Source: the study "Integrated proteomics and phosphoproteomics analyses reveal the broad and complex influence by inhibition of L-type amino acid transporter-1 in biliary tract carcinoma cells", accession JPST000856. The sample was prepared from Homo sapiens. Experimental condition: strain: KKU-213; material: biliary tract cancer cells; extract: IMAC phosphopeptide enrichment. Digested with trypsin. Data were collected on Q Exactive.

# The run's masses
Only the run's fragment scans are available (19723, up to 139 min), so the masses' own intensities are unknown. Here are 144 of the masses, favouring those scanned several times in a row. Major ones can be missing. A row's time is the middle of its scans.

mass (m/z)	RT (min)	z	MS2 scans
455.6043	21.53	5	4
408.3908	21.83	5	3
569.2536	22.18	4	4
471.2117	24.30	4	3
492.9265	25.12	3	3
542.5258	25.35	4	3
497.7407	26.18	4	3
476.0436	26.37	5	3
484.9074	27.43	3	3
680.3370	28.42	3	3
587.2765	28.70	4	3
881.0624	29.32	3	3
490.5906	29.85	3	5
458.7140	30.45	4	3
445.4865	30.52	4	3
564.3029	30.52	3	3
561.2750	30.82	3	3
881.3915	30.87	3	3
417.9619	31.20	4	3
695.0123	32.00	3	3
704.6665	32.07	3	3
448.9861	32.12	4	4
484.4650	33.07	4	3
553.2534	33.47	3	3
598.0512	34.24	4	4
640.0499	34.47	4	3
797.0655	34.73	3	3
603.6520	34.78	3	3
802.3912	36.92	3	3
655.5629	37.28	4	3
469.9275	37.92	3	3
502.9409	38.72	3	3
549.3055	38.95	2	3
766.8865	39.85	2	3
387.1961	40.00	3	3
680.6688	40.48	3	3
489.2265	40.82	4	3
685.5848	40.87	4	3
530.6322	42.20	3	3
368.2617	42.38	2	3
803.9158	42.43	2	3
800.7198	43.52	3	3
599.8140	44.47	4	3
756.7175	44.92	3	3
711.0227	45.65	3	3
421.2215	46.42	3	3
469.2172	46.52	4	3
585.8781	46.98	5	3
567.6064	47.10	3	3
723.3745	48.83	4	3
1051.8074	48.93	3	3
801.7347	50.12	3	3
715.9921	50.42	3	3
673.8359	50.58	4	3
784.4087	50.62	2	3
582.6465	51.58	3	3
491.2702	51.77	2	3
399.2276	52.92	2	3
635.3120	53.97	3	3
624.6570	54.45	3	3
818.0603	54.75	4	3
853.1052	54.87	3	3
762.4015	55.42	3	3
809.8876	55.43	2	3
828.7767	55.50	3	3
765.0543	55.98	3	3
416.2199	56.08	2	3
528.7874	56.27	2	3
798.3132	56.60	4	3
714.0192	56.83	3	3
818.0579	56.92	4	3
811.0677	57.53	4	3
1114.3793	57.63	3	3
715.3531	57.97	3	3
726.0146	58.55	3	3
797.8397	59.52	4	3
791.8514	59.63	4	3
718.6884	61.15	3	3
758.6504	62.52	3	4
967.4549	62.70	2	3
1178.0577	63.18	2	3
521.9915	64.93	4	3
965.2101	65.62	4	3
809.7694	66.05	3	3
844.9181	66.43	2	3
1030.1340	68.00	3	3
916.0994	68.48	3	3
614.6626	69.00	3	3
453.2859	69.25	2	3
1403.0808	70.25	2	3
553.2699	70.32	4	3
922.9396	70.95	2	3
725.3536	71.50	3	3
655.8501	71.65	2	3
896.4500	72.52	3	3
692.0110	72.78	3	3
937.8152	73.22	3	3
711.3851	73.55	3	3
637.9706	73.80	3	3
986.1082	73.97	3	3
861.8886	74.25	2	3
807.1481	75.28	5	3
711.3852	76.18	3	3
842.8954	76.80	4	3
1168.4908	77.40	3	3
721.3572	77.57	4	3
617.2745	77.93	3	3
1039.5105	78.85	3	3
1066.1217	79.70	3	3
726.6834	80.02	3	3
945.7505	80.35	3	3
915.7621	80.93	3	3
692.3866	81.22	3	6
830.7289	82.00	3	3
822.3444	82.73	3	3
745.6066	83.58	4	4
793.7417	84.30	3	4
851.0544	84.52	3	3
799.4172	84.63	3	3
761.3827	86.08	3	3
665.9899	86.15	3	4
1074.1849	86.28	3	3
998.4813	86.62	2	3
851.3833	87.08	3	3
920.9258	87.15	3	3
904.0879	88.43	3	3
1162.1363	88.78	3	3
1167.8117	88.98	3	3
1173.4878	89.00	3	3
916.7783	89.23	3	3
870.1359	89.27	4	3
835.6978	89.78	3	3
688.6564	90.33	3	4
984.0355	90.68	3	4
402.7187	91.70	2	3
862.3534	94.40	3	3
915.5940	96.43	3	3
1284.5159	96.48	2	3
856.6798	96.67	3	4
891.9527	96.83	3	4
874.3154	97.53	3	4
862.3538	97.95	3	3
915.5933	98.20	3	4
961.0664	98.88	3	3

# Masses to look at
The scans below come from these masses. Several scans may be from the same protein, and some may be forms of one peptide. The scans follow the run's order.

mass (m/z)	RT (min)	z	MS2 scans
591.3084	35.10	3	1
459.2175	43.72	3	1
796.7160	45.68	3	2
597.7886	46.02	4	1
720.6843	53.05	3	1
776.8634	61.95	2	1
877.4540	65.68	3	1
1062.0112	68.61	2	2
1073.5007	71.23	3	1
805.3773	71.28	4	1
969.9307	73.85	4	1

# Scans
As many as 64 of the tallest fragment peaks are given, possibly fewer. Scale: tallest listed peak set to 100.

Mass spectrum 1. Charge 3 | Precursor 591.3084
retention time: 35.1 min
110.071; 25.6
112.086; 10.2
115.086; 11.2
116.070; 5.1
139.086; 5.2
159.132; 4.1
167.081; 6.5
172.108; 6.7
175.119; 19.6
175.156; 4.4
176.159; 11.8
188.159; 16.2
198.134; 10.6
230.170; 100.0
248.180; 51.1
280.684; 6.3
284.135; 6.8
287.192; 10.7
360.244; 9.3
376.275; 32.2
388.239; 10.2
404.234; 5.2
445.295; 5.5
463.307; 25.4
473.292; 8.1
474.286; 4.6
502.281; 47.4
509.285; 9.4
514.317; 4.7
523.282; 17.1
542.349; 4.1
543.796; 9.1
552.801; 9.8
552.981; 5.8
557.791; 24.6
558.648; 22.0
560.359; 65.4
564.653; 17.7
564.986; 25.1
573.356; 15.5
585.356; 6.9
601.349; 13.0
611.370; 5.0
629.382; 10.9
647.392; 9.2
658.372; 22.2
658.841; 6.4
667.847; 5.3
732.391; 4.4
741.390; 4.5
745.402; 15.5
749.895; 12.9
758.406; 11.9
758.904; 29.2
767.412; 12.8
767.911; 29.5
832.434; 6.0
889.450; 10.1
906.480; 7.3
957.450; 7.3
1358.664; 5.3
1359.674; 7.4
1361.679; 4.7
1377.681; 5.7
Explained peaks: 376.275 (y1 +K(tmt)), 463.307 (y2 +S), 560.359 (y3 +P), 280.684 (y3^2), 287.192 (b1 +(tmt)-G), 388.239 (b2 +T), 502.281 (b3 +N), 601.349 (b4 +V), 658.372 (b5 +G), 745.402 (b6 +S), 832.434 (b7 +S), 889.450 (b8 +G), 523.282 (b9^2 +R), 445.295 (y2-H2O), 542.349 (y3-H2O), 629.382 (y4-H3PO4), 557.791 (b10-H3PO4^2), 360.244 (a2), 474.286 (a3), 573.356 (a4), 558.648 (parent-H3PO4^3), 112.086 (immonium R-NH3), 230.170 (tag ion)
Assignment: (tmt)-GTNVGSSGRS(ph)PSK(tmt)
How sure: 0.99

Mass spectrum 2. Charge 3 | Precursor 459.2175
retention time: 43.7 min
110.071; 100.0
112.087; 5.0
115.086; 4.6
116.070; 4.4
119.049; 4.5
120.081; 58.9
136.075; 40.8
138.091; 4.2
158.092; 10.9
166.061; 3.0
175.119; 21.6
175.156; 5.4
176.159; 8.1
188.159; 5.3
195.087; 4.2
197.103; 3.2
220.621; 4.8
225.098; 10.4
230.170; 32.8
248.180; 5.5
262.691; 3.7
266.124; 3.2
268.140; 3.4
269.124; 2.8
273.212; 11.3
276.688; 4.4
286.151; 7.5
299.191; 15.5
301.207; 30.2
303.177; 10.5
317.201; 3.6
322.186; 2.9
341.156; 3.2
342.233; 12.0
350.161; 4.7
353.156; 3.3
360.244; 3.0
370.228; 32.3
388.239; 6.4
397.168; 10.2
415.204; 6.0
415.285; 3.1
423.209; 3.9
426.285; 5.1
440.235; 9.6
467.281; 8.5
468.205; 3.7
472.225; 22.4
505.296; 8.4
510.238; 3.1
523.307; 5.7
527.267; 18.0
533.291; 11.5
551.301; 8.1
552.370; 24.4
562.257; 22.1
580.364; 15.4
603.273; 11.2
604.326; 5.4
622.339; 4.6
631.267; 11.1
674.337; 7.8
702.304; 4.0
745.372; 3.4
Explained peaks: 175.119 (y1 +R), 303.177 (y2 +Q), 440.235 (y3 +H), 220.621 (y3^2), 527.267 (y4 +S), 674.337 (y5 +F), 745.372 (y6 +A), 397.168 (b1 +(tmt)-S(ph)), 468.205 (b2 +A), 631.267 (b3 +Y), 702.304 (b4 +A), 158.092 (y1-NH3), 286.151 (y2-NH3), 423.209 (y3-NH3), 510.238 (y4-NH3), 370.228 (b2-H3PO4), 533.291 (b3-H3PO4), 604.326 (b4-H3PO4), 603.273 (a3), 197.103 (internal SH-CO), 225.098 (internal SH), 266.124 (internal HQ), 353.156 (internal SHQ), 110.071 (immonium H), 112.087 (immonium R-NH3), 120.081 (immonium F), 136.075 (immonium Y), 230.170 (tag ion)
Assignment: (tmt)-S(ph)AYAFSHQR
How sure: 0.98

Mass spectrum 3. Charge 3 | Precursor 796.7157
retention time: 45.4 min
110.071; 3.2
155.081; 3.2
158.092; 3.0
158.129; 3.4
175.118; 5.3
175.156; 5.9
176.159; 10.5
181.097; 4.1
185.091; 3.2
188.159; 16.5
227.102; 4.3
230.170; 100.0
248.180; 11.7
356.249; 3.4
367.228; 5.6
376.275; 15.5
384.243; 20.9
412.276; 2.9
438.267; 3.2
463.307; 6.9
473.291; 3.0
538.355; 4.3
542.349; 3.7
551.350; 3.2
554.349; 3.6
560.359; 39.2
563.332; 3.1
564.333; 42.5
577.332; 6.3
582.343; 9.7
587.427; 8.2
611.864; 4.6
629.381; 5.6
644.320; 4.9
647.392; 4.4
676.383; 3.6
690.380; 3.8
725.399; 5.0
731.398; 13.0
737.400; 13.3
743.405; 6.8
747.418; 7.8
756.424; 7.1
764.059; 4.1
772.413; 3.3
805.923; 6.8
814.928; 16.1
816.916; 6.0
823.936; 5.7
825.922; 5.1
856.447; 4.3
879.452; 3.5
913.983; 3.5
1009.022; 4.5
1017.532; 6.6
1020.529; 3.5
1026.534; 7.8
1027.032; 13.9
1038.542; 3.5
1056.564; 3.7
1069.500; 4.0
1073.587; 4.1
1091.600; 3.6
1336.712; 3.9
Explained peaks: 376.275 (y1 +K(tmt)), 463.307 (y2 +S), 560.359 (y3 +P), 384.243 (b2 +(tmt)-PG), 542.349 (y3-H2O), 629.381 (y4-H3PO4), 1073.587 (y9-H3PO4), 814.928 (y15-H3PO4^2), 564.333 (b4-H3PO4), 1020.529 (b9-H3PO4), 356.249 (a2), 764.059 (parent-H3PO4^3), 230.170 (tag ion)
Assignment: (tmt)-PGPT(ph)PSGTNVGSSGRS(ph)PSK(tmt)
How sure: 0.20
Competing matches: (tmt)-PGPT(ph)PSGTNVGSS(ph)GRSPSK(tmt), 0.20; (tmt)-PGPT(ph)PSGTNVGS(ph)SGRSPSK(tmt), 0.15; (tmt)-PGPT(ph)PS(ph)GTNVGSSGRSPSK(tmt), 0.10; other, 0.35

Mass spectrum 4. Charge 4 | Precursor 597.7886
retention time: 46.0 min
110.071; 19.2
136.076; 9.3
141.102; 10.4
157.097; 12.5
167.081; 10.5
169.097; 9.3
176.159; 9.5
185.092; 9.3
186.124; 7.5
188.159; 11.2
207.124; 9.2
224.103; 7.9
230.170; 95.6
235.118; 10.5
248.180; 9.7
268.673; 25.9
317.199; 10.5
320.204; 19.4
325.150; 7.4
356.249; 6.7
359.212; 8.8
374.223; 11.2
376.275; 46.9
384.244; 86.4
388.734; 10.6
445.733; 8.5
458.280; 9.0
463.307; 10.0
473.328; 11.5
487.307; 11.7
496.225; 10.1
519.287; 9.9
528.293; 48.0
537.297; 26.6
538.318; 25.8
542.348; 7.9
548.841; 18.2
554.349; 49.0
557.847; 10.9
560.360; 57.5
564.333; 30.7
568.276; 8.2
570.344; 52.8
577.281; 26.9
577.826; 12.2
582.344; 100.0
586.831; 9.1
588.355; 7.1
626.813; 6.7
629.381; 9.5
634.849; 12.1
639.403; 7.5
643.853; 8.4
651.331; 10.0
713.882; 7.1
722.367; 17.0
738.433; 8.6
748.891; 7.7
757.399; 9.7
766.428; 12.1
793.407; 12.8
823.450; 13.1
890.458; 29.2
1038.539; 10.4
Explained peaks: 376.275 (y1 +K(tmt)), 463.307 (y2 +S), 560.360 (y3 +P), 384.244 (b2 +(tmt)-PG), 582.344 (b4 +PT), 766.428 (b6 +PS), 823.450 (b7 +G), 1038.539 (b9 +TN), 542.348 (y3-H2O), 629.381 (y4-H3PO4), 577.281 (y9-H3PO4^2), 626.813 (y10-H3PO4^2), 564.333 (b4-H2O), 356.249 (a2), 554.349 (a4), 738.433 (a6), 230.170 (tag ion)
Assignment: (tmt)-PGPTPSGTNVGSS(ph)GRS(ph)PSK(tmt)
How sure: 0.45
Competing matches: (tmt)-PGPTPSGTNVGS(ph)SGRS(ph)PSK(tmt), 0.40; (tmt)-PGPTPSGT(ph)NVGSSGRS(ph)PSK(tmt), 0.10

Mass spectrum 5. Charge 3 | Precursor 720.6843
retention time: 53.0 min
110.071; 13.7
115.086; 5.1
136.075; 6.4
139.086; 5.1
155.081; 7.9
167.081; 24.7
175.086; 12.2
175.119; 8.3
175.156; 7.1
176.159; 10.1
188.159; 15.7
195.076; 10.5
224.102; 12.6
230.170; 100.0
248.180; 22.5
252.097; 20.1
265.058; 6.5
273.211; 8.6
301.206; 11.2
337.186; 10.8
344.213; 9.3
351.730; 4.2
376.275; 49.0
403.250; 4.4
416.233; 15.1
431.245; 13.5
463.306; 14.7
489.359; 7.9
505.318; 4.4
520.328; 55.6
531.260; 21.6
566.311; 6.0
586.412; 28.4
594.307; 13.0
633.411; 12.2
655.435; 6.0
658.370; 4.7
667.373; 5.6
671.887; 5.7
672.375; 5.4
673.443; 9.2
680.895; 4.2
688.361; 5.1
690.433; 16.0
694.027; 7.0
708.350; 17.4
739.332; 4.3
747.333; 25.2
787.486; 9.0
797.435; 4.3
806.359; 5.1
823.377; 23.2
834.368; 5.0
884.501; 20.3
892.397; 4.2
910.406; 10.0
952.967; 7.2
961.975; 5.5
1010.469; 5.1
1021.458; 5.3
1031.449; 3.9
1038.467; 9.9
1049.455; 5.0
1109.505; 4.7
Explained peaks: 376.275 (y1 +K(tmt)), 463.306 (y2 +S), 520.328 (y3 +G), 633.411 (y4 +L), 690.433 (y5 +G), 787.486 (y6 +P), 344.213 (b1 +(tmt)-N), 431.245 (b2 +S), 594.307 (b3 +Y), 708.350 (b4 +N), 823.377 (b5 +N(deam)), 892.397 (b6-H3PO4), 403.250 (a2), 566.311 (a3), 136.075 (immonium Y), 230.170 (tag ion)
Assignment: (tmt)-NSYNN(deam)S(ph)QAPSPGLGSK(tmt)
How sure: 0.90

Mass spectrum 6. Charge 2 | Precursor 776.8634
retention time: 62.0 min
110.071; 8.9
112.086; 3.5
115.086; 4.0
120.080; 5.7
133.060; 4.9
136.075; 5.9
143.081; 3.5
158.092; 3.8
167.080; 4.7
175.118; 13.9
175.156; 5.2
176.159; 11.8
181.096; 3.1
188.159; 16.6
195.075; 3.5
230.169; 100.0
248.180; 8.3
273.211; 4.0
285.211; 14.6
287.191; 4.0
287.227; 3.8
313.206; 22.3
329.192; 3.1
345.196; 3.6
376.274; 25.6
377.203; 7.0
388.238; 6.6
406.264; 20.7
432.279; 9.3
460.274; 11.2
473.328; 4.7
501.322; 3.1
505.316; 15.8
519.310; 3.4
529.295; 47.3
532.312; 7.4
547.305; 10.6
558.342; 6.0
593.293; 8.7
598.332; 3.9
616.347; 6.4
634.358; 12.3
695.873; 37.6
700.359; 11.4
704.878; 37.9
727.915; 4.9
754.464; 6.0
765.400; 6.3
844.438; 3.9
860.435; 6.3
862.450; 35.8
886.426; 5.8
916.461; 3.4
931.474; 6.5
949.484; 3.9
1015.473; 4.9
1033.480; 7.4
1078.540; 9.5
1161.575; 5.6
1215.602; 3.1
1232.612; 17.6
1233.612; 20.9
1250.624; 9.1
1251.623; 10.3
Explained peaks: 376.274 (y1 +K(tmt)), 505.316 (y2 +E), 634.358 (y3 +E), 765.400 (y4 +M), 862.450 (y5 +P), 377.203 (b1 +(tmt)-M(ox)), 616.347 (y3-H2O), 844.438 (y5-H2O), 931.474 (y6-H3PO4), 1078.540 (y7-H3PO4), 460.274 (b2-CH4SO), 593.293 (b3-H3PO4), 120.080 (immonium F), 230.169 (tag ion)
Assignment: (tmt)-M(ox)FS(ph)PMEEK(tmt)
How sure: 0.99

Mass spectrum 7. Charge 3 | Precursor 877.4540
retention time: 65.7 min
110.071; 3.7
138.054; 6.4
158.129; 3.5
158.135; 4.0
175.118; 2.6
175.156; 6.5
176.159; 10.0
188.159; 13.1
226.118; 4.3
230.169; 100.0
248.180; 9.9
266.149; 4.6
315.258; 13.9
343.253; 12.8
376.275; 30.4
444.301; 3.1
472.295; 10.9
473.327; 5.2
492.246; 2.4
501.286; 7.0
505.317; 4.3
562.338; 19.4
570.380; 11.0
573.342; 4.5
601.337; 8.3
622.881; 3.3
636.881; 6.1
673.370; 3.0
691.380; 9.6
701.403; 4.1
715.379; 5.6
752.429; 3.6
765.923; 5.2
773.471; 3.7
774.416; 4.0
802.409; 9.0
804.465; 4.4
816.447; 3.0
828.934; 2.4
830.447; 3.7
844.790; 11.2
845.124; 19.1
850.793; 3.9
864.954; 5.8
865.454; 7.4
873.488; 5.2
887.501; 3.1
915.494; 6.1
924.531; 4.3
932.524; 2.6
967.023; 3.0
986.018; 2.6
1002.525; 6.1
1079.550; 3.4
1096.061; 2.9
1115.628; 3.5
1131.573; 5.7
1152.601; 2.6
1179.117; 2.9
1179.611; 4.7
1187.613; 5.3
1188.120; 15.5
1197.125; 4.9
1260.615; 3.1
Explained peaks: 376.275 (y1 +K(tmt)), 505.317 (y2 +E), 562.338 (y3 +G), 691.380 (y4 +E), 804.465 (y5 +I), 343.253 (b1 +(tmt)-I), 472.295 (b2 +E), 601.337 (b3 +E), 715.379 (b4 +N), 802.409 (b5 +S), 915.494 (b6 +L), 636.881 (b7^2 +K(tmt)), 701.403 (b8^2 +E), 765.923 (b9^2 +E), 830.447 (b10^2 +E), 673.370 (y4-H2O), 873.488 (y6-H3PO4), 1002.525 (y7-H3PO4), 1131.573 (y8-H3PO4), 1260.615 (y9-H3PO4), 864.954 (b11-H3PO4^2), 986.018 (b13-H3PO4^2), 315.258 (a1), 444.301 (a2), 573.342 (a3), 774.416 (a5), 887.501 (a6), 844.790 (parent-H3PO4^3), 230.169 (tag ion), 845.124 (parent-H3PO4^3 isotope), 865.454 (b11-H3PO4^2 isotope)
Assignment: (tmt)-IEENSLK(tmt)EEES(ph)IEGEK(tmt)
How sure: 0.99

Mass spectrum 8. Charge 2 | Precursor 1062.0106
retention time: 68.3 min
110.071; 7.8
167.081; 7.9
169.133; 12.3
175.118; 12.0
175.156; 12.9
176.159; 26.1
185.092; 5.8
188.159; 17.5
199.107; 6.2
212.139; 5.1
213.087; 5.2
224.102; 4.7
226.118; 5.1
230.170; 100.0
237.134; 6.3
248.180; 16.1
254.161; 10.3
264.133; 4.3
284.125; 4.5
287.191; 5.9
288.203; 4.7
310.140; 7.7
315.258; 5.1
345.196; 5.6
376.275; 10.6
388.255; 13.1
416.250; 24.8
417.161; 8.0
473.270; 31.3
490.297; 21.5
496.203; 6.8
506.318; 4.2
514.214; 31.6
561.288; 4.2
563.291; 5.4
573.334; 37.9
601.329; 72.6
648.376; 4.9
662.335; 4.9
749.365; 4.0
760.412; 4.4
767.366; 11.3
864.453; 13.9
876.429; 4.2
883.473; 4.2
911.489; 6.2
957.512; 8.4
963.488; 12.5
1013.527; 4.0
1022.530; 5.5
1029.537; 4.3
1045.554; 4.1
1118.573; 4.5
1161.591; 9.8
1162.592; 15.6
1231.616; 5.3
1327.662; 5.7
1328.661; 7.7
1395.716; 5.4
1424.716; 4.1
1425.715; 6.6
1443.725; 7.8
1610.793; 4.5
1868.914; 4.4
Explained peaks: 417.161 (y4), 514.214 (y5 +P), 767.366 (y7 +PR), 963.488 (y9 +PV), 1161.591 (y11 +PT), 416.250 (b1 +(tmt)-W), 473.270 (b2 +G), 601.329 (b3 +Q), 496.203 (y5-H2O), 1327.662 (y13-H3PO4), 1424.716 (y14-H3PO4), 864.453 (b6-H3PO4), 388.255 (a1), 573.334 (a3), 284.125 (internal PDA), 310.140 (internal PPD), 563.291 (internal PRPPD), 230.170 (tag ion), 1328.661 (y13-H3PO4 isotope), 1425.715 (y14-H3PO4 isotope)
Assignment: (tmt)-WGQPPS(ph)PTPVPRPPDAD
How sure: 0.95

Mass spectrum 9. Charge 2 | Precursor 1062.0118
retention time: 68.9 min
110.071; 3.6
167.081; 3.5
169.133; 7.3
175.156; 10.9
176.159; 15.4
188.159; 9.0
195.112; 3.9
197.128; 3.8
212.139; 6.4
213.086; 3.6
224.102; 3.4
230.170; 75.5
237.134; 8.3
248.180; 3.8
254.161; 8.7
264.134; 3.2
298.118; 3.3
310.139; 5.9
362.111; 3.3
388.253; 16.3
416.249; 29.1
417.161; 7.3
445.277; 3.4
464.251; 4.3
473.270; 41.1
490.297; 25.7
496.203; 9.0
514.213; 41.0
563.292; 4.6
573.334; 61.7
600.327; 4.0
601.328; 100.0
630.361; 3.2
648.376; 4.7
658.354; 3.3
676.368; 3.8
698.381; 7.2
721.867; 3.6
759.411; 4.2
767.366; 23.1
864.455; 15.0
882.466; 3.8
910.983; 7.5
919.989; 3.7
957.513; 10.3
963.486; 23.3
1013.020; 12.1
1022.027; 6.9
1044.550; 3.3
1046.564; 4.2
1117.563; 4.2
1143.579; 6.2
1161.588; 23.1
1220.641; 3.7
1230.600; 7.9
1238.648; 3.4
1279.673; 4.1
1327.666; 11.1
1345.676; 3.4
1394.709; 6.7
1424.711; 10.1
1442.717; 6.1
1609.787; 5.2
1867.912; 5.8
Same precursor as scan 8. Shared peaks include scan 8's b1, b2, b3, y4, y5, y7, y9 and y11.
Explained peaks: 417.161 (y4), 514.213 (y5 +P), 767.366 (y7 +PR), 963.486 (y9 +PV), 1161.588 (y11 +PT), 416.249 (b1 +(tmt)-W), 473.270 (b2 +G), 601.328 (b3 +Q), 698.381 (b4 +P), 496.203 (y5-H2O), 1143.579 (y11-H2O), 1230.600 (y12-H3PO4), 1327.666 (y13-H3PO4), 1424.711 (y14-H3PO4), 864.455 (b6-H3PO4), 910.983 (b15-H3PO4^2), 388.253 (a1), 445.277 (a2), 573.334 (a3), 1013.020 (parent-H3PO4^2), 169.133 (internal PV-CO), 195.112 (internal PP), 197.128 (internal PV), 213.086 (internal PD), 254.161 (internal PR), 310.139 (internal PPD), 362.111 (internal PPS(ph)), 563.292 (internal PRPPD), 230.170 (tag ion)
Assignment: (tmt)-WGQPPS(ph)PTPVPRPPDAD
How sure: 0.85
Competing matches: (tmt)-WGQPPSPT(ph)PVPRPPDAD, 0.10

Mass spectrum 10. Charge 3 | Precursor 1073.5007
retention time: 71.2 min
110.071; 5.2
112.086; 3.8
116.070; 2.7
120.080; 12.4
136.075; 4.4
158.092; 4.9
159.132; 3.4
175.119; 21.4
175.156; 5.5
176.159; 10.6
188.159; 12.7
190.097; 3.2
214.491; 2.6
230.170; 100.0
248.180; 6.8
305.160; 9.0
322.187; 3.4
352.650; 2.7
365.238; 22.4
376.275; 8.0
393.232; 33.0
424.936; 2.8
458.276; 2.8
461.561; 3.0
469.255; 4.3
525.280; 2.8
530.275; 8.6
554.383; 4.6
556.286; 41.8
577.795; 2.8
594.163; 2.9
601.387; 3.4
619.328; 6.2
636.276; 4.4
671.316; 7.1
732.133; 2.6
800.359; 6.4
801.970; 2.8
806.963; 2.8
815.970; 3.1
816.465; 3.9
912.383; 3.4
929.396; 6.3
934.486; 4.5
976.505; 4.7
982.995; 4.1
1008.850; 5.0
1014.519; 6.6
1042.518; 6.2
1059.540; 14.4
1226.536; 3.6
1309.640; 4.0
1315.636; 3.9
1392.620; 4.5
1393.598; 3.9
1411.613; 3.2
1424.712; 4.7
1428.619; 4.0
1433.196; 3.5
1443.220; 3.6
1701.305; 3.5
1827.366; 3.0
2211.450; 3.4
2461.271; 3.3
Explained peaks: 175.119 (y1 +R), 322.187 (y2 +F), 469.255 (y3 +F), 556.286 (y4 +S), 671.316 (y5 +D), 800.359 (y6 +E), 929.396 (y7 +E), 393.232 (b1 +(tmt)-Y), 619.328 (b3 +PE), 976.505 (b6 +SNR), 158.092 (y1-NH3), 305.160 (y2-NH3), 1226.536 (y10-H3PO4), 1059.540 (b7-H3PO4), 530.275 (b7-H3PO4^2), 806.963 (b10-H3PO4^2), 365.238 (a1), 554.383 (internal PVK(tmt)), 112.086 (immonium R-NH3), 120.080 (immonium F), 136.075 (immonium Y), 230.170 (tag ion)
Assignment: (tmt)-YPESNRT(ph)PVK(tmt)PSS(ph)VEEEDSFFR
How sure: 0.75
Competing matches: (tmt)-YPESNRT(ph)PVK(tmt)PS(ph)SVEEEDSFFR, 0.20

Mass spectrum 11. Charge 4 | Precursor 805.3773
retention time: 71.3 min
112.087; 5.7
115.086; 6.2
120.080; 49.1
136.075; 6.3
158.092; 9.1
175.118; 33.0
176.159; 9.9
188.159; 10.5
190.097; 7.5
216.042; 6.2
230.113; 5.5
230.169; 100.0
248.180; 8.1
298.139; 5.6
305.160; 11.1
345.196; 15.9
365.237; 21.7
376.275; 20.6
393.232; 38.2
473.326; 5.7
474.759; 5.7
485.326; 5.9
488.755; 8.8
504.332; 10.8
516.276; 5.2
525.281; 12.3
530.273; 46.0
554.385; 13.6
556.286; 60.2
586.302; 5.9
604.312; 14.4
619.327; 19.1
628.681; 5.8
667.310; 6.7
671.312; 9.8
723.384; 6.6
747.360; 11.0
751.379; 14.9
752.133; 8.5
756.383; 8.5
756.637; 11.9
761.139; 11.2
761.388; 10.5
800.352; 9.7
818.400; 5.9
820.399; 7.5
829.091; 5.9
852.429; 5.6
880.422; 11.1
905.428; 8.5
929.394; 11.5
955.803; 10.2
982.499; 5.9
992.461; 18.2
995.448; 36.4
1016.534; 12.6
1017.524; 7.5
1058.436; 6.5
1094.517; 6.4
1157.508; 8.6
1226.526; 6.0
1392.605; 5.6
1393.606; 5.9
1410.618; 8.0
Explained peaks: 175.118 (y1 +R), 556.286 (y4 +SFF), 671.312 (y5 +D), 800.352 (y6 +E), 929.394 (y7 +E), 1058.436 (y8 +E), 393.232 (b1 +(tmt)-Y), 619.327 (b3 +PE), 820.399 (b5 +SN), 488.755 (b6^2 +R), 1157.508 (b7 +T(ph)), 158.092 (y1-NH3), 305.160 (y2-NH3), 1226.526 (y10-H3PO4), 1410.618 (y12-H3PO4), 530.273 (b7-H3PO4^2), 982.499 (b13-H3PO4^2), 365.237 (a1), 554.385 (internal PVK(tmt)), 112.087 (immonium R-NH3), 120.080 (immonium F), 136.075 (immonium Y), 230.169 (tag ion)
Assignment: (tmt)-YPESNRT(ph)PVK(tmt)PSS(ph)VEEEDSFFR
How sure: 0.75
Competing matches: (tmt)-YPESNRT(ph)PVK(tmt)PS(ph)SVEEEDSFFR, 0.25

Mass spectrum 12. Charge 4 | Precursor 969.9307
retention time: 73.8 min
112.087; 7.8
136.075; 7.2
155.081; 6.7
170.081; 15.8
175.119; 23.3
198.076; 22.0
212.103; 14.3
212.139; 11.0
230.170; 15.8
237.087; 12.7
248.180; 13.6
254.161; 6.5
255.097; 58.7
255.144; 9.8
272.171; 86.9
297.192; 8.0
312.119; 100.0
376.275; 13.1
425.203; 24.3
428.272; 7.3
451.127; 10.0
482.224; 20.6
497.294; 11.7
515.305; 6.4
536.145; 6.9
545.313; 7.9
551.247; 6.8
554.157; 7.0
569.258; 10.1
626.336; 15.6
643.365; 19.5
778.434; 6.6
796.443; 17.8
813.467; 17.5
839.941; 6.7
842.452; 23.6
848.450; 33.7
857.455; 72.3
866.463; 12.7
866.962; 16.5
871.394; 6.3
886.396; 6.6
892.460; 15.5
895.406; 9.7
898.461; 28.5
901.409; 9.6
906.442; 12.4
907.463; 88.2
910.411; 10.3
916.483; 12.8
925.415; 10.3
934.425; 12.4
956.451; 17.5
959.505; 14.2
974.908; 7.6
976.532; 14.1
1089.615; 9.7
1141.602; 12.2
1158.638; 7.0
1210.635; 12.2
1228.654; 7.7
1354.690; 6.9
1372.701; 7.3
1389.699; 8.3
Explained peaks: no ion series assigned
Assignment: no peptide assigned

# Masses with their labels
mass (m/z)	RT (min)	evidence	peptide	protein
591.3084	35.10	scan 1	(tmt)-GTNVGSSGRS(ph)PSK(tmt)	SEC61B
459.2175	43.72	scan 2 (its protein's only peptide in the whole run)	(tmt)-S(ph)AYAFSHQR	ATP8B1 (rests on one peptide)
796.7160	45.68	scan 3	(tmt)-PGPT(ph)PSGTNVGSSGRS(ph)PSK(tmt) (only a guess)	SEC61B, if the peptide is right
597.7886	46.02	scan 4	(tmt)-PGPTPSGTNVGSS(ph)GRS(ph)PSK(tmt) (site uncertain)	SEC61B
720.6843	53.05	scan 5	(tmt)-NSYNN(deam)S(ph)QAPSPGLGSK(tmt)	AFF4
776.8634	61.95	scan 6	(tmt)-M(ox)FS(ph)PMEEK(tmt)	AFF4
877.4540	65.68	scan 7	(tmt)-IEENSLK(tmt)EEES(ph)IEGEK(tmt)	CHD4
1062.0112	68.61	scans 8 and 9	(tmt)-WGQPPS(ph)PTPVPRPPDAD	CHD4
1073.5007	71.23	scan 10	(tmt)-YPESNRT(ph)PVK(tmt)PSS(ph)VEEEDSFFR (site uncertain)	AFF4
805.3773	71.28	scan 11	(tmt)-YPESNRT(ph)PVK(tmt)PSS(ph)VEEEDSFFR (site uncertain)	AFF4
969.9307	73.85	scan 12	no label	-

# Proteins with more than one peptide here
- Scans 1 and 4: 2 peptides of Protein transport protein Sec61 subunit beta (SEC61B, P60468). These scans cover residues 2-20 of its 96 residues. Scan 3 may belong here too.
- Scans 5, 6, 10 and 11: 3 peptides of AF4/FMR2 family member 4 (AFF4, Q9UHB7). These scans cover residues 668-689, 692-699 and 1034-1049 of its 1163 residues.
- Scans 7, 8 and 9: 2 peptides of Chromodomain-helicase-DNA-binding protein 4 (CHD4, Q14839). These scans cover residues 510-526 and 1566-1581 of its 1912 residues.